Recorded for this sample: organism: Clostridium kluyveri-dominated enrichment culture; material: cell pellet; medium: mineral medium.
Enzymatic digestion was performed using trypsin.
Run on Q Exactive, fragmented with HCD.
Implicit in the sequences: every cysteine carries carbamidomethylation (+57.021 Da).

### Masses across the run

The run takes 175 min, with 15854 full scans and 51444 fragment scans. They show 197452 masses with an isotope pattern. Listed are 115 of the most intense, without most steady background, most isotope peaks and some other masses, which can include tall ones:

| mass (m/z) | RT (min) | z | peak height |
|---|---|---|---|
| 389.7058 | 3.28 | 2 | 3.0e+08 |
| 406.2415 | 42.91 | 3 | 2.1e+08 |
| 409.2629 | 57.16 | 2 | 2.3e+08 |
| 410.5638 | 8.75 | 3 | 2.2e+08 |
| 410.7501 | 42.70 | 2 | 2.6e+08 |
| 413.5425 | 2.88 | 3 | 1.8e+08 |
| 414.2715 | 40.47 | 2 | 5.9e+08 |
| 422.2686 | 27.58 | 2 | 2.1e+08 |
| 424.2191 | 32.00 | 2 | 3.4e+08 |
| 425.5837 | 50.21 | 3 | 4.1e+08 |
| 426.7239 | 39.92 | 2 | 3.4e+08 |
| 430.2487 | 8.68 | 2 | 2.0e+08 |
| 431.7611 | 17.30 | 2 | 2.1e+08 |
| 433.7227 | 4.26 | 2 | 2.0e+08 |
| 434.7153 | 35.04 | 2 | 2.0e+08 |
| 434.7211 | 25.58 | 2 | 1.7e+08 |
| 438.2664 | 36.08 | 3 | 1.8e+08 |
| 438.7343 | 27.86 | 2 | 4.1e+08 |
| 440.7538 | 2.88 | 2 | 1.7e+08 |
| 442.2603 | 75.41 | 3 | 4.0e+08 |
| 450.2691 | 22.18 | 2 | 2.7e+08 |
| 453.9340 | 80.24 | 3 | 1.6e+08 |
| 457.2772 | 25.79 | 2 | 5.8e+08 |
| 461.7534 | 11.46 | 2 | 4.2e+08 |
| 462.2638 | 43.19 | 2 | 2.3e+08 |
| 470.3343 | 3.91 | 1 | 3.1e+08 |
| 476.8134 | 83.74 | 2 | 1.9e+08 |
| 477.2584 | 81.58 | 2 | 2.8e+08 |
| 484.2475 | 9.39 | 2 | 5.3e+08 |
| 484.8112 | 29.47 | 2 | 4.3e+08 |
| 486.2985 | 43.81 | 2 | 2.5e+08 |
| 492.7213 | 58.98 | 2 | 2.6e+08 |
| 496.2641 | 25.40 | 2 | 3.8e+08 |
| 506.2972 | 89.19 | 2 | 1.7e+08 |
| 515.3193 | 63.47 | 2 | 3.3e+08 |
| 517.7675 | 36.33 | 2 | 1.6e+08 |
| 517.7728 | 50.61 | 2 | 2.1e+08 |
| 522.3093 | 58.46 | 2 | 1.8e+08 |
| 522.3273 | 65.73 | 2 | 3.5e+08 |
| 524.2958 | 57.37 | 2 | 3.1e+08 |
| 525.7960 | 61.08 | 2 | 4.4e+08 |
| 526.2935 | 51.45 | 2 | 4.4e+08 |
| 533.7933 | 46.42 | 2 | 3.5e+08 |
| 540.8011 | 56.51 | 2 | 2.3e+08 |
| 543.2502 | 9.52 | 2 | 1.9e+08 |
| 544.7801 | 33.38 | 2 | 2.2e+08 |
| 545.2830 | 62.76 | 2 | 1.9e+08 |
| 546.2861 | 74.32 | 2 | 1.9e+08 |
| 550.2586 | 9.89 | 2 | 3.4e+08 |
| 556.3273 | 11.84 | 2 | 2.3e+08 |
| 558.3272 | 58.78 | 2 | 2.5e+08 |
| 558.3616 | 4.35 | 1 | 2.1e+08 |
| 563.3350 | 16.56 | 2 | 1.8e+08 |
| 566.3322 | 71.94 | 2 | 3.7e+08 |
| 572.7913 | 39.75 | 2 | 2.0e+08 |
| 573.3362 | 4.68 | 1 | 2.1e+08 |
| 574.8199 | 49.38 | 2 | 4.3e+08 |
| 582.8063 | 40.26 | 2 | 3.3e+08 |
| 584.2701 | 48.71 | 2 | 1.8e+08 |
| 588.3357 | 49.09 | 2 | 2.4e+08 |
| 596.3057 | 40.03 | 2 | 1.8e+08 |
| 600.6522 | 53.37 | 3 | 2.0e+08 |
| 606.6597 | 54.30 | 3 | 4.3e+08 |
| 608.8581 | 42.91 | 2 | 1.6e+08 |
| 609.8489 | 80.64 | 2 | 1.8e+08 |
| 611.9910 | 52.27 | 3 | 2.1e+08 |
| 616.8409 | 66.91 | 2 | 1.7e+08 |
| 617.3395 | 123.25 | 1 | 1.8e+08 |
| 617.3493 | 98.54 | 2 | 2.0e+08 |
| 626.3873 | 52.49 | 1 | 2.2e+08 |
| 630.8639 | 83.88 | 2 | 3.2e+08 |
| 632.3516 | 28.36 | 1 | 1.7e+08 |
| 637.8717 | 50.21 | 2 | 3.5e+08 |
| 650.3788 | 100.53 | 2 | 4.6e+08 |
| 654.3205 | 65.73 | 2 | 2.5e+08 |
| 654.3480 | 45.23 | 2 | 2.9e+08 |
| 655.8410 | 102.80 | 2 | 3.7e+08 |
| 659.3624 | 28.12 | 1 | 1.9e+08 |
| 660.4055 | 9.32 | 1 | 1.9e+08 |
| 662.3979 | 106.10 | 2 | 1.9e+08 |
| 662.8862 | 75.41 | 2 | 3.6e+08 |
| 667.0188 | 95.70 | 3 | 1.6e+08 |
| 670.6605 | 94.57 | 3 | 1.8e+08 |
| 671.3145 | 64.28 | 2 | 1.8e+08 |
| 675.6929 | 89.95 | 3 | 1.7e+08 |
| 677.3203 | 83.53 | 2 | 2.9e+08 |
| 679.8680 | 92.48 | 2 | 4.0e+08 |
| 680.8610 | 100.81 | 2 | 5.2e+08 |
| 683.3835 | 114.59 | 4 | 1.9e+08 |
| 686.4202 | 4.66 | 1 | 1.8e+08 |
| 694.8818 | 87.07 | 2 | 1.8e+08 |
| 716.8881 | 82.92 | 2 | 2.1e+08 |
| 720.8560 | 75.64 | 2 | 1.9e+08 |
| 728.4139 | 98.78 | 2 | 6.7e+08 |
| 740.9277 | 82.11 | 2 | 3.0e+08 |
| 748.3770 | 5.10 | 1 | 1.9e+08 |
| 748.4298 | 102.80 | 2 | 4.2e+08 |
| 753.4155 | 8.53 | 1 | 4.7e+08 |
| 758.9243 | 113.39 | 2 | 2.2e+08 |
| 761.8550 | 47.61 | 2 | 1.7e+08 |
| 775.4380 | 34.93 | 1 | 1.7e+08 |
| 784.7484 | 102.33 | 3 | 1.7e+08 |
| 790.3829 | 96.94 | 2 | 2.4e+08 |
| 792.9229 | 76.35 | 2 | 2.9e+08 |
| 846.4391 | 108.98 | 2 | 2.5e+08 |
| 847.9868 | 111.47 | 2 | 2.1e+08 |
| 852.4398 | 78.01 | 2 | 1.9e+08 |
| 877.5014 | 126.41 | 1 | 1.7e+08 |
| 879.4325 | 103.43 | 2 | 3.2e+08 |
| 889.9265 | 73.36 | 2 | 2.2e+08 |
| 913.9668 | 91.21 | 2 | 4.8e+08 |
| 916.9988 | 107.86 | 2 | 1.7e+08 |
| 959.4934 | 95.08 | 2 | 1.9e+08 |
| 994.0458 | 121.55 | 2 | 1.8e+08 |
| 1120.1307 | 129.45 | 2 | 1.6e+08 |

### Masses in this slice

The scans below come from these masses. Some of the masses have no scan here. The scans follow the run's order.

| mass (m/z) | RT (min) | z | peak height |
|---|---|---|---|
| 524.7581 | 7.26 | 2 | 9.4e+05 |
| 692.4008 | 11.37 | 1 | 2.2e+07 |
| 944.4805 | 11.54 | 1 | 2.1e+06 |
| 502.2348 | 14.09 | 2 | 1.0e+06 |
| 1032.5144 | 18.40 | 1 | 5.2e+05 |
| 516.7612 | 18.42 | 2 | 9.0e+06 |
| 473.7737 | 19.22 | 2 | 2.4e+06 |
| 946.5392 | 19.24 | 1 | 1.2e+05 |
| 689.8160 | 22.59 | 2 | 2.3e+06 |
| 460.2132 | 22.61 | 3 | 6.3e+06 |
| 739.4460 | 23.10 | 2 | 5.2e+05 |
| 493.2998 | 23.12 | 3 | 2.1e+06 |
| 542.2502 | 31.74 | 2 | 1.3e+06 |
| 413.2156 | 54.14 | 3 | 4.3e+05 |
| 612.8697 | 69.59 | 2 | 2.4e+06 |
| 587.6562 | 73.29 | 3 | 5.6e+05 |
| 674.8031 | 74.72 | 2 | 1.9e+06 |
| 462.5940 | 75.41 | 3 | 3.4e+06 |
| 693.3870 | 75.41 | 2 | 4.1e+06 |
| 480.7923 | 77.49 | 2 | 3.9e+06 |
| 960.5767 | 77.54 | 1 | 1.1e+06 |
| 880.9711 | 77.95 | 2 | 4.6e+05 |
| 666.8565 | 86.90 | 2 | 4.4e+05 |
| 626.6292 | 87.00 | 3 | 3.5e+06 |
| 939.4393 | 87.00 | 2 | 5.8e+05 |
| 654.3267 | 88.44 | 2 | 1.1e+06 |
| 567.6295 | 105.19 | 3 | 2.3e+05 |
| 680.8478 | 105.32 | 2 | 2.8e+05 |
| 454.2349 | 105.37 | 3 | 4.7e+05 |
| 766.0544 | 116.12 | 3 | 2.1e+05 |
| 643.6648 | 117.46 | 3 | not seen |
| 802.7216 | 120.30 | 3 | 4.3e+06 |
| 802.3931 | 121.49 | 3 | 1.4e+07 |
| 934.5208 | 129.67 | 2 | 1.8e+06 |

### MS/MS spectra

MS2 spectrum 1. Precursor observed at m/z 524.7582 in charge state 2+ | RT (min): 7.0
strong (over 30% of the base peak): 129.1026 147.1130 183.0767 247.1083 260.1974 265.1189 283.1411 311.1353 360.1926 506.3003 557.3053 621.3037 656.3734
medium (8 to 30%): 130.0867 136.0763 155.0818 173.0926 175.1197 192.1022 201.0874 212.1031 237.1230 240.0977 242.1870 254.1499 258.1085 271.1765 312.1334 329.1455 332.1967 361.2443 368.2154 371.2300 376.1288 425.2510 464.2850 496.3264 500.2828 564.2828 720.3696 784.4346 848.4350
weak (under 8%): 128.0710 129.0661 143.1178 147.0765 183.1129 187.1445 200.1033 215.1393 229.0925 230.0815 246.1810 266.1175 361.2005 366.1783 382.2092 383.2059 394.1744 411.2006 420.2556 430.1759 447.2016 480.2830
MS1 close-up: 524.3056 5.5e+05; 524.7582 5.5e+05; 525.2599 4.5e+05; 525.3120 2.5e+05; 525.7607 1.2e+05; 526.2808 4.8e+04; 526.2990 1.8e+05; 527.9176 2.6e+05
Assignments: y1-H2O at 129.1026, y1-NH3 at 130.0867, y1 at 147.1130, a2 at 173.0926, b2-H2O at 183.0767, internal AGA at 200.1033, b2 at 201.0874, internal GGN at 229.0925, b3-H2O at 240.0977, y2 at 246.1810, b3 at 258.1085, b4-H2O at 311.1353, b4 at 329.1455, internal GGNM[+15.9949] at 376.1288, y5-CH4SO at 500.2828, y6-CH4SO at 557.3053, y5 at 564.2828, y6 at 621.3037, y7-CH4SO at 656.3734, y7 at 720.3696, y9-CH4SO at 784.4346, y9 at 848.4350
Top candidate: EAGAVGGNM[+15.9949]VK
Match confidence: very strong

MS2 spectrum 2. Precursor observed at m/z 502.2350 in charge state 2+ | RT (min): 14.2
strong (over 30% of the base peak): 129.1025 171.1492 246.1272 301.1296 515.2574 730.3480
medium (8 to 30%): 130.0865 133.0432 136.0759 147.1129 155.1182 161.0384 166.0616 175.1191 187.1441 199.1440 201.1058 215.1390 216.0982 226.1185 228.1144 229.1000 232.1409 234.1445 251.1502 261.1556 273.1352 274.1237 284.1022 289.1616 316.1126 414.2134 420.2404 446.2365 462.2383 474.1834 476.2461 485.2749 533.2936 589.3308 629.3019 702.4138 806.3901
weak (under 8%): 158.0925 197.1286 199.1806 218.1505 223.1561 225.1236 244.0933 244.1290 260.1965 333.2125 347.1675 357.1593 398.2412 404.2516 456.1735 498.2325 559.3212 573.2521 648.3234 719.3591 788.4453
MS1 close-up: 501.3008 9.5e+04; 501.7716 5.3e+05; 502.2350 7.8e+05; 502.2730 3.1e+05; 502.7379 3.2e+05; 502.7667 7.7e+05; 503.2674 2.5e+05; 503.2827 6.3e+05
Assignments: a1 at 133.0432, y1-NH3 at 158.0925, y1 at 175.1191, y2 at 232.1409, internal EGG at 244.0933, a2 at 246.1272, b2 at 274.1237, y3 at 289.1616, b3-H2O at 357.1593, y5-NH3 at 498.2325, y5 at 515.2574, y6 at 629.3019, y7 at 730.3480
Top candidate: CITNPEGGR
Match confidence: very strong

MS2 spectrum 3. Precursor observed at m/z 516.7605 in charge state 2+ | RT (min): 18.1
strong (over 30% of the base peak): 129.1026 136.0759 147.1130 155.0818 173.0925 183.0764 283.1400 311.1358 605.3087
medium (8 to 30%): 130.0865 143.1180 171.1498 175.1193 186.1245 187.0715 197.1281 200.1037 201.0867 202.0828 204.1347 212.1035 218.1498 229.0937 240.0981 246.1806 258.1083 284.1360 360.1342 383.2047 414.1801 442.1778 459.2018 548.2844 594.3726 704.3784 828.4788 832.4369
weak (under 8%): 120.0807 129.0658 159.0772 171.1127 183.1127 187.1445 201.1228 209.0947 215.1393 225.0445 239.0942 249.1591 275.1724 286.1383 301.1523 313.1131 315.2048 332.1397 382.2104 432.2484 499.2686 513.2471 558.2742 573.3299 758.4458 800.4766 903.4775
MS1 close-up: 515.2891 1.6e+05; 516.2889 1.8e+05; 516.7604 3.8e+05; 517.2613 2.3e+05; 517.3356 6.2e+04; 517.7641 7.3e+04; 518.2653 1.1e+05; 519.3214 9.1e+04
Relative to scan 1, this peptide measures about 16.00 Da lighter. Recurring here: scan 1's b2, b3, y1 and y2. Shifted by that mass: that scan's y5 to 548.2844, y6 to 605.3087, y7 to 704.3784, y9 to 832.4369.
Assignments: y1-H2O at 129.1026, y1-NH3 at 130.0865, y1 at 147.1130, a2 at 173.0925, b2-H2O at 183.0764, internal AGA at 200.1037, b2 at 201.0867, internal GGN at 229.0937, b3-H2O at 240.0981, y2 at 246.1806, b3 at 258.1083, b4-H2O at 311.1358, internal GGNM at 360.1342, y5 at 548.2844, y6 at 605.3087, y7 at 704.3784, y9 at 832.4369, y10 at 903.4775
Top candidate: EAGAVGGNMVK
Match confidence: very strong

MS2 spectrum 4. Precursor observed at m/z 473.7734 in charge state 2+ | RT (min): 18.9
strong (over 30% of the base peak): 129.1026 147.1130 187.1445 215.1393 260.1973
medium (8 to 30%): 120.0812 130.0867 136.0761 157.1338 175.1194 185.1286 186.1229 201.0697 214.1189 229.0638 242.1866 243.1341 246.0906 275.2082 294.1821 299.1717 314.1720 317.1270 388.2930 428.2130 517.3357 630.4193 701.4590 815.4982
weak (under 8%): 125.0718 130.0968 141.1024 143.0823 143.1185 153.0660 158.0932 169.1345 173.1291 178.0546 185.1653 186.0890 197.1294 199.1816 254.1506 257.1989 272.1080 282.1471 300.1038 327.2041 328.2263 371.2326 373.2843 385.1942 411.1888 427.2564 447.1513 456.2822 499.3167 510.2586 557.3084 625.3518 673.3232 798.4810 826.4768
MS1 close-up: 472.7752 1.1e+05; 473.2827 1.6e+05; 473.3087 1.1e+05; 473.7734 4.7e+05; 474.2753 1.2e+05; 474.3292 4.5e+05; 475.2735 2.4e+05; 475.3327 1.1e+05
Assignments: y1-H2O at 129.1026, y1-NH3 at 130.0867, y1 at 147.1130, b2-NH3 at 229.0638, b2 at 246.0906, y2-H2O at 257.1989, y2 at 275.2082, internal NAL at 299.1717, b3-NH3 at 300.1038, internal ALE at 314.1720, b3 at 317.1270, internal EIK at 371.2326, y3 at 388.2930, internal ALEI at 427.2564, internal NALE at 428.2130, y4 at 517.3357, y5 at 630.4193, y6 at 701.4590, y7-NH3 at 798.4810, y7 at 815.4982
Top candidate: MNALEIKK
Match confidence: very strong

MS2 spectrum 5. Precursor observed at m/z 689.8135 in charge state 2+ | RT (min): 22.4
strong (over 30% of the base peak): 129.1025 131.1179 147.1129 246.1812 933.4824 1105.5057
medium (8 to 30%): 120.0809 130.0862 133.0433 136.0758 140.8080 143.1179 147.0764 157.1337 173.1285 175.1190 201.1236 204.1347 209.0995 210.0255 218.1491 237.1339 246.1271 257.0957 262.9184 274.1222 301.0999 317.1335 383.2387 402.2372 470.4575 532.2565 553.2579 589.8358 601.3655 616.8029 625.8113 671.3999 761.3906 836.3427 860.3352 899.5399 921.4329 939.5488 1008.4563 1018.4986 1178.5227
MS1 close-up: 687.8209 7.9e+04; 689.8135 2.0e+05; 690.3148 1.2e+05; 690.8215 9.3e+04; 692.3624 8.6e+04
Assignments: y1-H2O at 129.1025, y1-NH3 at 130.0862, Imm-C(cam) at 133.0433, Imm-Y at 136.0758, y1 at 147.1129, a2 at 246.1271, y2 at 246.1812, b2 at 274.1222, y3 at 383.2387, y10^2 at 553.2579, y7 at 761.3906, y8 at 921.4329, y9 at 1008.4563, y10 at 1105.5057
Top candidate: ICPSCGASYHVK
Match confidence: very strong

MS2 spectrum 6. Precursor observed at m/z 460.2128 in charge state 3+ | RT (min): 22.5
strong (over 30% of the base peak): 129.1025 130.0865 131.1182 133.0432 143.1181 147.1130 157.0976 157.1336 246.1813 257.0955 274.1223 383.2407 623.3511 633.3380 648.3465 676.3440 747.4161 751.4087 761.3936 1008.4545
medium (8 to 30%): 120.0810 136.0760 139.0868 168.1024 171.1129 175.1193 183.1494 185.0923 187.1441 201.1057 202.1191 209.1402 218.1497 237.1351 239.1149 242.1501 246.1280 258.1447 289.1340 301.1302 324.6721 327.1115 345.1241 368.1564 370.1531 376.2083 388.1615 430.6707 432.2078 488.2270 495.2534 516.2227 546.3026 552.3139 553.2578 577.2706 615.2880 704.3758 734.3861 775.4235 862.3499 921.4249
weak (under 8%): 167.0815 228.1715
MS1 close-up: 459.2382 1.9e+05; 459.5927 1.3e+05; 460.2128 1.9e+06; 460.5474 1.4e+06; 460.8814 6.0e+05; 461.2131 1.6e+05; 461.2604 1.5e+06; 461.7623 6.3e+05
Same neutral mass as scan 5, in a different charge state and at about the same time. Recurring here: scan 5's b2, y1, y2, y3, y7, y8, y9 and y10^2.
Assignments: y1-H2O at 129.1025, y1-NH3 at 130.0865, Imm-C(cam) at 133.0432, Imm-Y at 136.0760, y1 at 147.1130, y2-H2O at 228.1715, a2 at 246.1280, y2 at 246.1813, b2 at 274.1223, internal CPS-H2O at 327.1115, internal CPS at 345.1241, internal SYH-H2O at 370.1531, y3 at 383.2407, internal SYH at 388.1615, y4 at 546.3026, y10^2 at 553.2578, y5 at 633.3380, y6 at 704.3758, y7 at 761.3936, y8 at 921.4249, y9 at 1008.4545
Top candidate: ICPSCGASYHVK
Match confidence: very strong

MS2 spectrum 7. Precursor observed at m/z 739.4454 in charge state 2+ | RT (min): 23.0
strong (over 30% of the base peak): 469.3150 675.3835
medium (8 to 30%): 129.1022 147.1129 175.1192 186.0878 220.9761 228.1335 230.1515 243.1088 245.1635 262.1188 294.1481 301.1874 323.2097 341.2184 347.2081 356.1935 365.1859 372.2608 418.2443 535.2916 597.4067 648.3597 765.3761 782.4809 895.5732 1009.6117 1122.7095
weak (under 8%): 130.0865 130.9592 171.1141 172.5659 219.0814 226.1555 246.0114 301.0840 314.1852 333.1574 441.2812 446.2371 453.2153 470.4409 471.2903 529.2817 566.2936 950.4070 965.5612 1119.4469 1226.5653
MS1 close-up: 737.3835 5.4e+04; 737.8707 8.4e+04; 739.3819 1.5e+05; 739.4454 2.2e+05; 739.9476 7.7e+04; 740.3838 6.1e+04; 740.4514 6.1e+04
Assignments: y1-H2O at 129.1022, y1-NH3 at 130.0865, y1 at 147.1129, b2 at 171.1141, b3 at 228.1335, internal GGQ at 243.1088, internal ANK at 314.1852, internal KPP at 323.2097, internal LNL at 341.2184, b4 at 356.1935, y3 at 372.2608, y4 at 469.3150, b6-NH3 at 566.2936, y5 at 597.4067, y7 at 782.4809, y8 at 895.5732, y9 at 1009.6117, y10 at 1122.7095
Top candidate: IGGQLNLANKPPKK
Match confidence: very strong

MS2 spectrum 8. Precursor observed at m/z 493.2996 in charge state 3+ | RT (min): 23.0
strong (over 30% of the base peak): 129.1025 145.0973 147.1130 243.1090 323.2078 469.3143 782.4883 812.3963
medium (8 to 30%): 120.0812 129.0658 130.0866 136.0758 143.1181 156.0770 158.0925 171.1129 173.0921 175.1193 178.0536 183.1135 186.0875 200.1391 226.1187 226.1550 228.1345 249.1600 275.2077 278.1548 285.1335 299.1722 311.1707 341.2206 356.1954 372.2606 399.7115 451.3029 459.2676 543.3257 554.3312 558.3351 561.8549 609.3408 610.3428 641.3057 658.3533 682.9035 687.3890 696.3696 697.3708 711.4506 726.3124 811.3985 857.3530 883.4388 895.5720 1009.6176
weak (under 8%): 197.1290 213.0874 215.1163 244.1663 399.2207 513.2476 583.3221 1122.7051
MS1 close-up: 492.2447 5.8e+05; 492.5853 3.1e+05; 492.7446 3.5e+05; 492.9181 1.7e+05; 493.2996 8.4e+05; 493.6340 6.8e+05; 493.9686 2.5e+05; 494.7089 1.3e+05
The same neutral mass as scan 7, in a different charge state and at about the same time. Shared peaks include that scan's b4, y1, y3, y4, y7, y8, y9 and y10.
Assignments: y1-H2O at 129.1025, y1-NH3 at 130.0866, a2 at 143.1181, y1 at 147.1130, b2 at 171.1129, a3 at 200.1391, b3 at 228.1345, internal GGQ at 243.1090, y2 at 275.2077, internal GQL at 299.1722, internal KPP at 323.2078, internal LNL at 341.2206, b4 at 356.1954, y3 at 372.2606, y4-H2O at 451.3029, y4 at 469.3143, y10^2 at 561.8549, b6 at 583.3221, y13^2 at 682.9035, y6 at 711.4506, y7 at 782.4883, y8 at 895.5720, y9 at 1009.6176, y10 at 1122.7051
Top candidate: IGGQLNLANKPPKK
Match confidence: very strong

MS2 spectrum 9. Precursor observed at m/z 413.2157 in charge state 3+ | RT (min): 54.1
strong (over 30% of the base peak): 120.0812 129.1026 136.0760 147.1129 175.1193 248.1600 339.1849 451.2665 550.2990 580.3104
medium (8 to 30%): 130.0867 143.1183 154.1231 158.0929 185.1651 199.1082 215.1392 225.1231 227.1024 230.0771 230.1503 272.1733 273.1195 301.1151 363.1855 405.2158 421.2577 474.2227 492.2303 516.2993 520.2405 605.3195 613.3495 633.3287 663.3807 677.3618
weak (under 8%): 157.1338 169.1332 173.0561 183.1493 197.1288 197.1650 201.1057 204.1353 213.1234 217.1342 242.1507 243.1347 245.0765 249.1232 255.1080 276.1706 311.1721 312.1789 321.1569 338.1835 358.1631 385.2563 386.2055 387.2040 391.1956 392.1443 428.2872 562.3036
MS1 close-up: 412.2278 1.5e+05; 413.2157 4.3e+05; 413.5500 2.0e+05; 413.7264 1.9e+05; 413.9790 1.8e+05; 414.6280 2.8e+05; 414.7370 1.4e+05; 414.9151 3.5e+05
Assignments: Imm-F at 120.0812, y1-H2O at 129.1026, y1-NH3 at 130.0867, y1 at 147.1129, y2-H2O at 230.1503, y2 at 248.1600, b2 at 276.1706, internal EDI at 358.1631, y3 at 363.1855, b3-H2O at 387.2040, internal FED at 392.1443, b3 at 405.2158, y4-H2O at 474.2227, y4 at 492.2303, b4 at 520.2405, y5 at 605.3195, b5 at 633.3287
Top candidate: KFEDILEDTK
Match confidence: very strong

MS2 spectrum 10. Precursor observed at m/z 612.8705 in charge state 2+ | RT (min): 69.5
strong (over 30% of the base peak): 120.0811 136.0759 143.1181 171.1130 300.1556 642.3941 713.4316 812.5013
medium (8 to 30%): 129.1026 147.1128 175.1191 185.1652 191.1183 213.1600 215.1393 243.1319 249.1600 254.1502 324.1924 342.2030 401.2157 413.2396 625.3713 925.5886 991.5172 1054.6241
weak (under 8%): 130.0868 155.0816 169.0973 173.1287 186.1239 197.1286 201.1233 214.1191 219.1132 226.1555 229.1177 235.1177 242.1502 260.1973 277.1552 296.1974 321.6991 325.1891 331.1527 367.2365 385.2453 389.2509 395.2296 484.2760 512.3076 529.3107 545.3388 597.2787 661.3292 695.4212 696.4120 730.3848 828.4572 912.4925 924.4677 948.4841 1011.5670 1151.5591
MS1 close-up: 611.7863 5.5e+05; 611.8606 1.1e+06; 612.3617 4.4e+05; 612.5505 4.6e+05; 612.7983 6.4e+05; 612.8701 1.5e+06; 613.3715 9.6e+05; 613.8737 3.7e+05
Assignments: a2 at 143.1181, internal PG at 155.0816, internal AP at 169.0973, b2 at 171.1130, y1 at 175.1191, internal LV-CO at 185.1652, internal IT-H2O at 197.1286, internal VE-CO at 201.1233, internal LV at 213.1600, internal IT at 215.1393, internal VE at 229.1177, internal EL at 243.1319, internal PGV at 254.1502, b3 at 300.1556, y6^2 at 321.6991, internal VEL-H2O at 324.1924, internal VAPG at 325.1891, internal VEL at 342.2030, internal PGVI at 367.2365, a4 at 385.2453, y3 at 389.2509, b4-H2O at 395.2296, b4 at 413.2396, b5 at 512.3076, y5 at 545.3388, y6-NH3 at 625.3713, y6 at 642.3941, y7-H2O at 695.4212, y7 at 713.4316, y8 at 812.5013, y9 at 925.5886, y10 at 1054.6241
Top candidate: AVELVAPGVITR
Match confidence: very strong

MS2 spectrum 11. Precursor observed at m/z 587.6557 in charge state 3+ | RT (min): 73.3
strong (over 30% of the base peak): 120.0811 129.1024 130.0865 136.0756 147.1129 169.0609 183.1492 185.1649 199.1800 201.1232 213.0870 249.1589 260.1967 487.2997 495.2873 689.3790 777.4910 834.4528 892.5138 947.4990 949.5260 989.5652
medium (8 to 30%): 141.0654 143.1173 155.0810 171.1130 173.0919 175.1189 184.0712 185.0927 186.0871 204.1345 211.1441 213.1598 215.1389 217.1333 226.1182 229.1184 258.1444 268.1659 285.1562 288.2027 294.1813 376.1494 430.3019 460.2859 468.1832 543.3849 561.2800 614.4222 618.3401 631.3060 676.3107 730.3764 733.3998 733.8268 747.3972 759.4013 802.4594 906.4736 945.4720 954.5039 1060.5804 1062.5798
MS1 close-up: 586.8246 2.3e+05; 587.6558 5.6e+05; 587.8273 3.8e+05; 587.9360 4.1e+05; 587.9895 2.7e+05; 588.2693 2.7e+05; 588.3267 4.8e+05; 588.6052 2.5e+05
Assignments: Imm-F at 120.0811, y1-H2O at 129.1024, y1-NH3 at 130.0865, y1 at 147.1129, a2 at 185.1649, b2 at 213.1598, internal NGL at 285.1562, y4 at 487.2997, y5 at 618.3401, y6 at 689.3790, y7 at 802.4594, y8 at 949.5260
Top candidate: VIEGQNGLFIAMPSRK as its M+1 isotope
Match confidence: strong

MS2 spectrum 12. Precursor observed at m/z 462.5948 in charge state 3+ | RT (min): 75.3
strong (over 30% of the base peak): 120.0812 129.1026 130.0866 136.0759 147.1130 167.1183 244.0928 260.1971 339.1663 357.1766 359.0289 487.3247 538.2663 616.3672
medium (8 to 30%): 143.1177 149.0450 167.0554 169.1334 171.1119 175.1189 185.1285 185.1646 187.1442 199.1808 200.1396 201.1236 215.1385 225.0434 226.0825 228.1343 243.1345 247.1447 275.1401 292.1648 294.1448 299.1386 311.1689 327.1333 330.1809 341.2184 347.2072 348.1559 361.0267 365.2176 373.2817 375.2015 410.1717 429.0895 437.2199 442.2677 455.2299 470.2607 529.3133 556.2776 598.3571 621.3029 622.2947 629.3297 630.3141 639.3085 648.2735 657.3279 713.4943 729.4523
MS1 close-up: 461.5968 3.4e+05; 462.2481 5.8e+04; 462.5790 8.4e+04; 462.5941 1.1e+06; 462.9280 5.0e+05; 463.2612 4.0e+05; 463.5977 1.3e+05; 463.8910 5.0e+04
Assignments: y1-H2O at 129.1026, y1-NH3 at 130.0866, Imm-Y at 136.0759, y1 at 147.1130, y3^2 at 187.1442, y2 at 260.1971, b2-NH3 at 275.1401, b2 at 292.1648, internal IEN-H2O at 339.1663, internal NLI at 341.2184, internal IEN at 357.1766, y3 at 373.2817, b3-H2O at 437.2199, b3 at 455.2299, internal IENL at 470.2607, y4 at 487.3247, b4-H2O at 538.2663, b4 at 556.2776, y5-H2O at 598.3571, y5 at 616.3672, a5 at 629.3297, b5-H2O at 639.3085, b5 at 657.3279, y6 at 729.4523
Top candidate: KYYTTIENLIK
Match confidence: very strong

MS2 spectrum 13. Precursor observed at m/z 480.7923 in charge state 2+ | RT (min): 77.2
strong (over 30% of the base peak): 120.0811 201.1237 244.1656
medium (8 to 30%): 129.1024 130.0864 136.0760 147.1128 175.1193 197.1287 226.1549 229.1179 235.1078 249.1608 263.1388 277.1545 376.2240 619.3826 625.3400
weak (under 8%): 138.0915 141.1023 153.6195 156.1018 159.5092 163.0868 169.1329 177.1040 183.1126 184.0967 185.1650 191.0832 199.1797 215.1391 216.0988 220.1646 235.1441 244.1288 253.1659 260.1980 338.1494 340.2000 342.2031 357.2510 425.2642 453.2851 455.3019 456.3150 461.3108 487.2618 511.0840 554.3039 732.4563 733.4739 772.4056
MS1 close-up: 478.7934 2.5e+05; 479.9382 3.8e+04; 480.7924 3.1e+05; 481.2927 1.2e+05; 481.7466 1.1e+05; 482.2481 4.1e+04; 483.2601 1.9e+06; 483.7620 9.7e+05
Assignments: y1-H2O at 129.1024, y1-NH3 at 130.0864, Imm-Y at 136.0760, y1 at 147.1128, a2 at 201.1237, y2-H2O at 226.1549, b2 at 229.1179, internal YV-CO at 235.1441, y2 at 244.1656, internal IY-CO at 249.1608, internal YV at 263.1388, internal IY at 277.1545, b3 at 342.2031, y3 at 357.2510, internal IYV at 376.2240, y4 at 456.3150, b4-H2O at 487.2618, y5 at 619.3826, y6 at 732.4563
Top candidate: DLIYVIPK
Match confidence: very strong

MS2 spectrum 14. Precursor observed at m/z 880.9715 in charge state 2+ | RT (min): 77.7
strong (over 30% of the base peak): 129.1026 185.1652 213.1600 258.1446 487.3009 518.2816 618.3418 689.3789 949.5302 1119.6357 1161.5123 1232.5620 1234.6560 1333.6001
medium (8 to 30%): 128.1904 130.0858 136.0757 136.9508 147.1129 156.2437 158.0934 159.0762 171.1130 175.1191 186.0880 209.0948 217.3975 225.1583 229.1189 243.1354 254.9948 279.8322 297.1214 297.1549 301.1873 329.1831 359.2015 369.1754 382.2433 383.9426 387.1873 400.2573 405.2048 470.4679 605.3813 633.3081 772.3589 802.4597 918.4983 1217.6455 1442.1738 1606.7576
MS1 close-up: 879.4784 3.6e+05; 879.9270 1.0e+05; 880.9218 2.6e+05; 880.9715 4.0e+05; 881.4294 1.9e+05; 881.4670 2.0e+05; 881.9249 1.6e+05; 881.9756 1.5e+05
Assignments: y1-H2O at 129.1026, y1-NH3 at 130.0858, y1 at 147.1129, internal GQ-CO at 158.0934, internal GL at 171.1130, a2 at 185.1652, internal GQ at 186.0880, b2 at 213.1600, internal IE at 243.1354, y4 at 487.3009, y5 at 618.3418, y6 at 689.3789, y7 at 802.4597, y8 at 949.5302, y10 at 1119.6357, y11-NH3 at 1217.6455, y11 at 1234.6560
Top candidate: VIEGQN[+0.9840]GLFIAMPSRK
Match confidence: strong

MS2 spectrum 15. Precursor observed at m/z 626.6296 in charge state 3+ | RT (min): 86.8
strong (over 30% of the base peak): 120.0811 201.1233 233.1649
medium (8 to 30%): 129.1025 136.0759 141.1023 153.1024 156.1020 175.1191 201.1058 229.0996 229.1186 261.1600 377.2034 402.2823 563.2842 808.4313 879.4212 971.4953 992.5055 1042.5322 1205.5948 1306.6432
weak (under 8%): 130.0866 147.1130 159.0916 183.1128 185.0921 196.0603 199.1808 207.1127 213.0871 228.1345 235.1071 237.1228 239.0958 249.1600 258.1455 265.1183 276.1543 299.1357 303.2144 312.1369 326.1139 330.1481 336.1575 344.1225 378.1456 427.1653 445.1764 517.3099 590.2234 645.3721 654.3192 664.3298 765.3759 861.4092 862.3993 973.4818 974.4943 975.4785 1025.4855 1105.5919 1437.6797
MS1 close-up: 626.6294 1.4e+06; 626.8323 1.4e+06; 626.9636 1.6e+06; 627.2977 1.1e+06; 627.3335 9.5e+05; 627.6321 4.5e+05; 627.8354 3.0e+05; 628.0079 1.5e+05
Assignments: Imm-Y at 136.0759, y1 at 175.1191, a2 at 201.1233, b2 at 229.1186, y2 at 303.2144, internal PMT-H2O at 312.1369, internal PMT at 330.1481, internal TYA at 336.1575, y3 at 402.2823, internal DPMT at 445.1764, y4 at 517.3099, y5 at 645.3721, y6 at 808.4313, y7 at 971.4953, y8 at 1042.5322, y9 at 1205.5948, y10 at 1306.6432, y11 at 1437.6797
Top candidate: DIDPMTYAYYQDVKR
Match confidence: very strong

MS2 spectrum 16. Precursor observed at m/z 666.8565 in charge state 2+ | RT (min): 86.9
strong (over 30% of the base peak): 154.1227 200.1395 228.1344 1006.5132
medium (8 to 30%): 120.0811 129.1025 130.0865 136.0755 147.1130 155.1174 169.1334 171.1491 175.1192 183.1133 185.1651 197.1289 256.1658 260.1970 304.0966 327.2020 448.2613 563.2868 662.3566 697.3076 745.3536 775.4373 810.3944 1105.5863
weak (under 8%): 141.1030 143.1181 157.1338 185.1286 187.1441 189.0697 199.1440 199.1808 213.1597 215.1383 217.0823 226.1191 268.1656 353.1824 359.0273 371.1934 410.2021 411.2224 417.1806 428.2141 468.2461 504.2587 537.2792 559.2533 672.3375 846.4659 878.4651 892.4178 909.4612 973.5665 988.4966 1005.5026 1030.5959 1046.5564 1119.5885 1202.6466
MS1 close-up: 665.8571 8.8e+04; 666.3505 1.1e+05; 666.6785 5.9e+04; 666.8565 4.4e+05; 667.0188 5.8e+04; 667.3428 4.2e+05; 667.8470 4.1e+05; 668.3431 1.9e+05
Assignments: Imm-F at 120.0811, internal VP-CO at 169.1334, y1 at 175.1192, internal IV-CO at 185.1651, internal VP at 197.1289, a2 at 200.1395, internal IV at 213.1597, b2 at 228.1344, b3 at 327.2020, y5 at 537.2792, y6 at 697.3076, y7 at 810.3944, y8 at 909.4612, y9-H2O at 988.4966, y9 at 1006.5132, y10 at 1105.5863
Top candidate: NIVPVLCGSAFR
Match confidence: very strong

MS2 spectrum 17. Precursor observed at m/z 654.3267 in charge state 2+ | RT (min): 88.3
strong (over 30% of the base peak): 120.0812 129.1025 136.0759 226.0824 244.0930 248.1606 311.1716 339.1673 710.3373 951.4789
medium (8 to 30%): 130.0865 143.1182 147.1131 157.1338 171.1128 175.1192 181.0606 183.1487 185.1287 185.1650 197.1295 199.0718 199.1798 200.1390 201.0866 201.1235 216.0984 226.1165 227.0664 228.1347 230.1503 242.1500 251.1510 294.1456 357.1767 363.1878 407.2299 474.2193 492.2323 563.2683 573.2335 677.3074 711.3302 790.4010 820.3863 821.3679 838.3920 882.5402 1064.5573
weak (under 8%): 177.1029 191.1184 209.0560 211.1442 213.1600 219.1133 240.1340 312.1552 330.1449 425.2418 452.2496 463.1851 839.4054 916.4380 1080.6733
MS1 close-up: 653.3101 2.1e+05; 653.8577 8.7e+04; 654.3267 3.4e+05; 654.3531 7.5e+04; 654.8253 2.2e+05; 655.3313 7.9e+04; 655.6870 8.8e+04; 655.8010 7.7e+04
Assignments: Imm-F at 120.0812, y1-H2O at 129.1025, y1-NH3 at 130.0865, y1 at 147.1131, internal FA-CO at 191.1184, internal NI-CO at 200.1390, internal AE at 201.0866, a2 at 216.0984, internal FA at 219.1133, b2-H2O at 226.0824, b2-NH3 at 227.0664, internal NI at 228.1347, y2-H2O at 230.1503, internal IQ at 242.1500, b2 at 244.0930, y2 at 248.1606, b3-H2O at 339.1673, b3 at 357.1767, y3 at 363.1878, b4-H2O at 452.2496, internal FAED at 463.1851, y4-H2O at 474.2193, y4 at 492.2323, y5 at 563.2683, y6 at 710.3373, y7-H2O at 820.3863, y7-NH3 at 821.3679, y7 at 838.3920, y8 at 951.4789, y9 at 1064.5573
Top candidate: ENIIQFAEDTK
Match confidence: very strong

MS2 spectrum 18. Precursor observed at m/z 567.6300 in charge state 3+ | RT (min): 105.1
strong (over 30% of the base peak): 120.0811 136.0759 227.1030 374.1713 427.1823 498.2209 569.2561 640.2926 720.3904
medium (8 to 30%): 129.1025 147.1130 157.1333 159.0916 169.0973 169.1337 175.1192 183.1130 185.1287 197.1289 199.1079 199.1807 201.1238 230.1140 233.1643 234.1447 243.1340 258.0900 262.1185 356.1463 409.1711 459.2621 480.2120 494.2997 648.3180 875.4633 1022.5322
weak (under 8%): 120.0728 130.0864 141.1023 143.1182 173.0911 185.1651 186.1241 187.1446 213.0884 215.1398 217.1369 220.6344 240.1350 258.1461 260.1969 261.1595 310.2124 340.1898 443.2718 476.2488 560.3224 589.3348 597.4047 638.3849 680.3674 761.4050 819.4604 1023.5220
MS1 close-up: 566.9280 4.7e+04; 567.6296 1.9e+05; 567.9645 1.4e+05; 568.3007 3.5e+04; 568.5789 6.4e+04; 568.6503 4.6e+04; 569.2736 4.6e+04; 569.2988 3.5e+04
Assignments: no assignments
Top candidate: no reliable match

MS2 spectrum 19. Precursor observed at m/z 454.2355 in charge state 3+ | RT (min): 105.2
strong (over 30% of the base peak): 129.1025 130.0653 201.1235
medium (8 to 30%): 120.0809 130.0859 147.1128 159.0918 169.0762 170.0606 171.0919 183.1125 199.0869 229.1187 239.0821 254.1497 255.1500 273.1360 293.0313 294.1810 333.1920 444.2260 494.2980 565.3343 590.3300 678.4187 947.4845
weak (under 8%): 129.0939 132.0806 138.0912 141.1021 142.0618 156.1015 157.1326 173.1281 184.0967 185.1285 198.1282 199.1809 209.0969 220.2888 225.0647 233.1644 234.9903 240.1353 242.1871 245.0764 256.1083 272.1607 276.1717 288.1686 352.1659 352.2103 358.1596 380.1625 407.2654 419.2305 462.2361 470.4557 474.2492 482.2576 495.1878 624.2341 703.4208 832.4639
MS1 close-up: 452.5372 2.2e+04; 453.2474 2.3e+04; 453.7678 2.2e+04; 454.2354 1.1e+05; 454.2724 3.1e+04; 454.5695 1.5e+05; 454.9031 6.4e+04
Assignments: y1-H2O at 129.1025, y1-NH3 at 130.0859, y1 at 147.1128, Imm-W at 159.0918, a2 at 273.1360, y2 at 333.1920, y5^2 at 352.2103, internal LDE at 358.1596, y3-H2O at 444.2260, y3 at 462.2361, y7^2 at 474.2492, y4 at 590.3300, y5 at 703.4208, y6 at 832.4639, y7 at 947.4845
Top candidate: NWLDEIKEWK
Match confidence: very strong

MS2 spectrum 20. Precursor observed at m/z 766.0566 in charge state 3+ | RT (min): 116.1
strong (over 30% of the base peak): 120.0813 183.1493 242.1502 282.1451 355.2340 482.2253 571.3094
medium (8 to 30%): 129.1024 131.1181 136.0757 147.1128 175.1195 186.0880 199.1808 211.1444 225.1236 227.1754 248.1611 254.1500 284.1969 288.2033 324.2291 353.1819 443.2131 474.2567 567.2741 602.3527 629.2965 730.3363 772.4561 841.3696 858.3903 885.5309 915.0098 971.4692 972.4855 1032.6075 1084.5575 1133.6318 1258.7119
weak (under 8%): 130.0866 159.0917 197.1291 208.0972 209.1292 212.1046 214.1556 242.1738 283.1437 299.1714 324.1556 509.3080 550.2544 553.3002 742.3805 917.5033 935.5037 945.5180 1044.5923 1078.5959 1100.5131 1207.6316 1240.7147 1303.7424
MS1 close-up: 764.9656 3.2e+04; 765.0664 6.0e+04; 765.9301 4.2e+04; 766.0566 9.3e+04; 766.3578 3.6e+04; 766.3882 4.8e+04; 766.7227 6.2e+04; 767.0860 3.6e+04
Assignments: Imm-F at 120.0813, Imm-Y at 136.0757, y1 at 175.1195, a2 at 183.1493, b2 at 211.1444, internal LLQ at 355.2340, b9^2 at 550.2544, y4 at 567.2741, y5 at 730.3363, y6-NH3 at 841.3696, y6 at 858.3903, y7 at 971.4692, y8 at 1084.5575
Top candidate: LPNEQKEEMILLQYFNMR
Match confidence: strong

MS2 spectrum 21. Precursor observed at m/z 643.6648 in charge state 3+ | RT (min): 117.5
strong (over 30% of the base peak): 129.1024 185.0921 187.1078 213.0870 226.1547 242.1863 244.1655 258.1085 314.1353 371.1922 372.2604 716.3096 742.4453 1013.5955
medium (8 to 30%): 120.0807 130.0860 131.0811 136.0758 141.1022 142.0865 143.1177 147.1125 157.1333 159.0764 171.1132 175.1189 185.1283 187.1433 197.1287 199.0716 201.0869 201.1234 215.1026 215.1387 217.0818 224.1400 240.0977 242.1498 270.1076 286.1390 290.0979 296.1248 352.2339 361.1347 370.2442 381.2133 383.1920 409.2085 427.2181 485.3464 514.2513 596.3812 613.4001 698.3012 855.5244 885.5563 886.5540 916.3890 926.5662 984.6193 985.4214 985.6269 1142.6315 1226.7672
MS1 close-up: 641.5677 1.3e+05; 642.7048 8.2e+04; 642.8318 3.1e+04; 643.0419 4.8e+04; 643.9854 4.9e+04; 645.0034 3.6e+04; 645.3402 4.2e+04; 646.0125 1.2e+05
Assignments: y1-H2O at 129.1024, y1-NH3 at 130.0860, internal SA-CO at 131.0811, y1 at 147.1125, internal AI-CO at 157.1333, internal SA at 159.0764, a2 at 185.0921, internal AI at 185.1283, internal TL-CO at 187.1433, internal TL-H2O at 197.1287, internal DT-H2O at 199.0716, internal AE at 201.0869, internal LS at 201.1234, b2 at 213.0870, internal TL at 215.1387, internal DT at 217.0818, y2-H2O at 226.1547, internal EQ-H2O at 240.0977, internal QL at 242.1498, internal LK at 242.1863, y2 at 244.1655, internal EQ at 258.1085, a3 at 286.1390, internal SSD at 290.0979, b3-H2O at 296.1248, b3 at 314.1353, internal SSDA at 361.1347, internal QLK at 370.2442, internal IEQ at 371.1922, y3 at 372.2604, b4-H2O at 409.2085, b4 at 427.2181, y4 at 485.3464, b5 at 514.2513, y5-NH3 at 596.3812, y5 at 613.4001, b7-H2O at 698.3012, b7 at 716.3096, y6 at 742.4453, y7 at 855.5244, b9 at 916.3890, y8 at 926.5662, y9 at 1013.5955, y10 at 1142.6315
Top candidate: PDTLSSDAESAIEQLKPK
Match confidence: very strong

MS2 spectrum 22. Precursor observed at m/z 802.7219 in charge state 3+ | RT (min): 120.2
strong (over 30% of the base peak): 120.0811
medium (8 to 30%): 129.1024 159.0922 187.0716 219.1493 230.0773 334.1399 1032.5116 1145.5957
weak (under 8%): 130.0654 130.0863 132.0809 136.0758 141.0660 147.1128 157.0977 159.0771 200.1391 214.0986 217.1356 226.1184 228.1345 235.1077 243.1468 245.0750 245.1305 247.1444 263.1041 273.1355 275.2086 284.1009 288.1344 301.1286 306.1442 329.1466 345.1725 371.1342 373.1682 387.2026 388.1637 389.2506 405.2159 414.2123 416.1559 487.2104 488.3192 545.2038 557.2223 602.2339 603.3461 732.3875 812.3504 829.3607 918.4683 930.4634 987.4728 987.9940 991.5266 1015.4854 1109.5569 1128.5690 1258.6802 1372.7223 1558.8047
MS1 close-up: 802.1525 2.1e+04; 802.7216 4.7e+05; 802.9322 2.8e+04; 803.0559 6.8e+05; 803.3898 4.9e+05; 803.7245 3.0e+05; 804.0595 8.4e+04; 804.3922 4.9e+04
Assignments: Imm-F at 120.0811, y1-H2O at 129.1024, y1-NH3 at 130.0863, y1 at 147.1128, a2 at 159.0771, Imm-W at 159.0922, b2 at 187.0716, internal NL-CO at 200.1391, internal FV-CO at 219.1493, internal NL at 228.1345, internal NN[+0.9840] at 230.0773, internal DF-CO at 235.1077, internal NK at 243.1468, internal ED at 245.0750, internal FV at 247.1444, internal DF at 263.1041, internal WN-CO at 273.1355, y2 at 275.2086, internal WN at 301.1286, a3 at 306.1442, internal VNN[+0.9840] at 329.1466, b3 at 334.1399, internal WW-CO at 345.1725, internal WW at 373.1682, y3 at 389.2506, internal WNL at 414.2123, internal NN[+0.9840]W at 416.1559, internal WWN at 487.2104, y4 at 488.3192, internal NN[+0.9840]WW at 602.2339, y5 at 603.3461, y6 at 732.3875, y7 at 918.4683, y14^2 at 930.4634, y15^2 at 987.4728, y8-NH3 at 1015.4854, y8 at 1032.5116, y9-NH3 at 1128.5690, y9 at 1145.5957, y10 at 1258.6802, y11 at 1372.7223, y12 at 1558.8047
Top candidate: ADFVNN[+0.9840]WWNLINWEDVNKK
Match confidence: moderate
Alternatives: ADFVN[+0.9840]NWWNLINWEDVNKK [very weak]
The site of the modification is ambiguous.

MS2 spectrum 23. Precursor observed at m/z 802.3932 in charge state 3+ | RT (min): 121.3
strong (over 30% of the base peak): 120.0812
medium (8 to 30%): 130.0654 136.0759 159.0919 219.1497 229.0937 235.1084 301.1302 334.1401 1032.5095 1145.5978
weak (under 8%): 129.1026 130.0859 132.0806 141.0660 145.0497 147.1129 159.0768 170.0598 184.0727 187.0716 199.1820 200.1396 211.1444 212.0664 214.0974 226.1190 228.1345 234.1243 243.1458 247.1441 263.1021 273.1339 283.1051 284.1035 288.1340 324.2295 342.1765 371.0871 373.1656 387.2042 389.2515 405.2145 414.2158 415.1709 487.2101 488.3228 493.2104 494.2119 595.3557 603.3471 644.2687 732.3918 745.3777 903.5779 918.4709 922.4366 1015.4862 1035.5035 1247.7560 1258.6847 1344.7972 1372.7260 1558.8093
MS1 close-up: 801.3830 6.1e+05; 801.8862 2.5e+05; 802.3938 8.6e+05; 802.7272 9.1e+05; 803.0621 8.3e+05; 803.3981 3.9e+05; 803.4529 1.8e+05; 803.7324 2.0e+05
Assignments: Imm-F at 120.0812, y1-H2O at 129.1026, y1-NH3 at 130.0859, y1 at 147.1129, a2 at 159.0768, Imm-W at 159.0919, b2 at 187.0716, internal NL-CO at 200.1396, internal FV-CO at 219.1497, internal NL at 228.1345, internal NN at 229.0937, internal DF-CO at 235.1084, internal NK at 243.1458, internal FV at 247.1441, internal DF at 263.1021, internal NW-CO at 273.1339, internal NW at 301.1302, b3 at 334.1401, internal WW at 373.1656, y3 at 389.2515, internal WNL at 414.2158, internal NNW at 415.1709, internal NWW at 487.2101, y4 at 488.3228, y5 at 603.3471, b6-NH3 at 644.2687, y6 at 732.3918, y7 at 918.4709, y8-NH3 at 1015.4862, y8 at 1032.5095, y9 at 1145.5978, y10 at 1258.6847, y11 at 1372.7260, y12 at 1558.8093
Top candidate: ADFVNNWWNLINWEDVNKK
Match confidence: very strong

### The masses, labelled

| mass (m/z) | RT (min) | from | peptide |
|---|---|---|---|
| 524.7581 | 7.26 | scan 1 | EAGAVGGNM[+15.9949]VK |
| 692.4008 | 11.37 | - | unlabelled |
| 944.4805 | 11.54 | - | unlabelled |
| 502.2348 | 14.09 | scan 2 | CITNPEGGR |
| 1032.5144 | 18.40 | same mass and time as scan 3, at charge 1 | EAGAVGGNMVK |
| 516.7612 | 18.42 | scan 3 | EAGAVGGNMVK |
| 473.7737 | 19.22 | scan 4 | MNALEIKK |
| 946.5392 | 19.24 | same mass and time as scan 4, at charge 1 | MNALEIKK |
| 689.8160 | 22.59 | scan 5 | ICPSCGASYHVK |
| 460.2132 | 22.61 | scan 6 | ICPSCGASYHVK |
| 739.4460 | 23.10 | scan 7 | IGGQLNLANKPPKK |
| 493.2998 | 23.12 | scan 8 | IGGQLNLANKPPKK |
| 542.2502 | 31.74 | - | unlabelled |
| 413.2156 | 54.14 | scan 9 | KFEDILEDTK |
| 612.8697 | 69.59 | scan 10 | AVELVAPGVITR |
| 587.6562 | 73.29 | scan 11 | VIEGQNGLFIAMPSRK as its M+1 isotope |
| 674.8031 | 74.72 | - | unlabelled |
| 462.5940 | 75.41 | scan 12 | KYYTTIENLIK |
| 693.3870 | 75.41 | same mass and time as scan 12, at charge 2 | KYYTTIENLIK |
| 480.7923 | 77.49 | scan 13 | DLIYVIPK |
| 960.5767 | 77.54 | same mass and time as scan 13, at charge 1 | DLIYVIPK |
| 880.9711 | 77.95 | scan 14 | VIEGQN[+0.9840]GLFIAMPSRK |
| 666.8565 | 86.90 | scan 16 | NIVPVLCGSAFR |
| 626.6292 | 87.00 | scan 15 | DIDPMTYAYYQDVKR |
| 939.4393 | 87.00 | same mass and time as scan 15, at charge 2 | DIDPMTYAYYQDVKR |
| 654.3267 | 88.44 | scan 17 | ENIIQFAEDTK |
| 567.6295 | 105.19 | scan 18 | unlabelled |
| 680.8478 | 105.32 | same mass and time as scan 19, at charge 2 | NWLDEIKEWK |
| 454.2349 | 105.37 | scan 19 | NWLDEIKEWK |
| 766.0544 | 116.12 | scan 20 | LPNEQKEEMILLQYFNMR |
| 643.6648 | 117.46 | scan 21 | PDTLSSDAESAIEQLKPK |
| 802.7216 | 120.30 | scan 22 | ADFVNN[+0.9840]WWNLINWEDVNKK (site uncertain) |
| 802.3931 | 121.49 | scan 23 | ADFVNNWWNLINWEDVNKK |
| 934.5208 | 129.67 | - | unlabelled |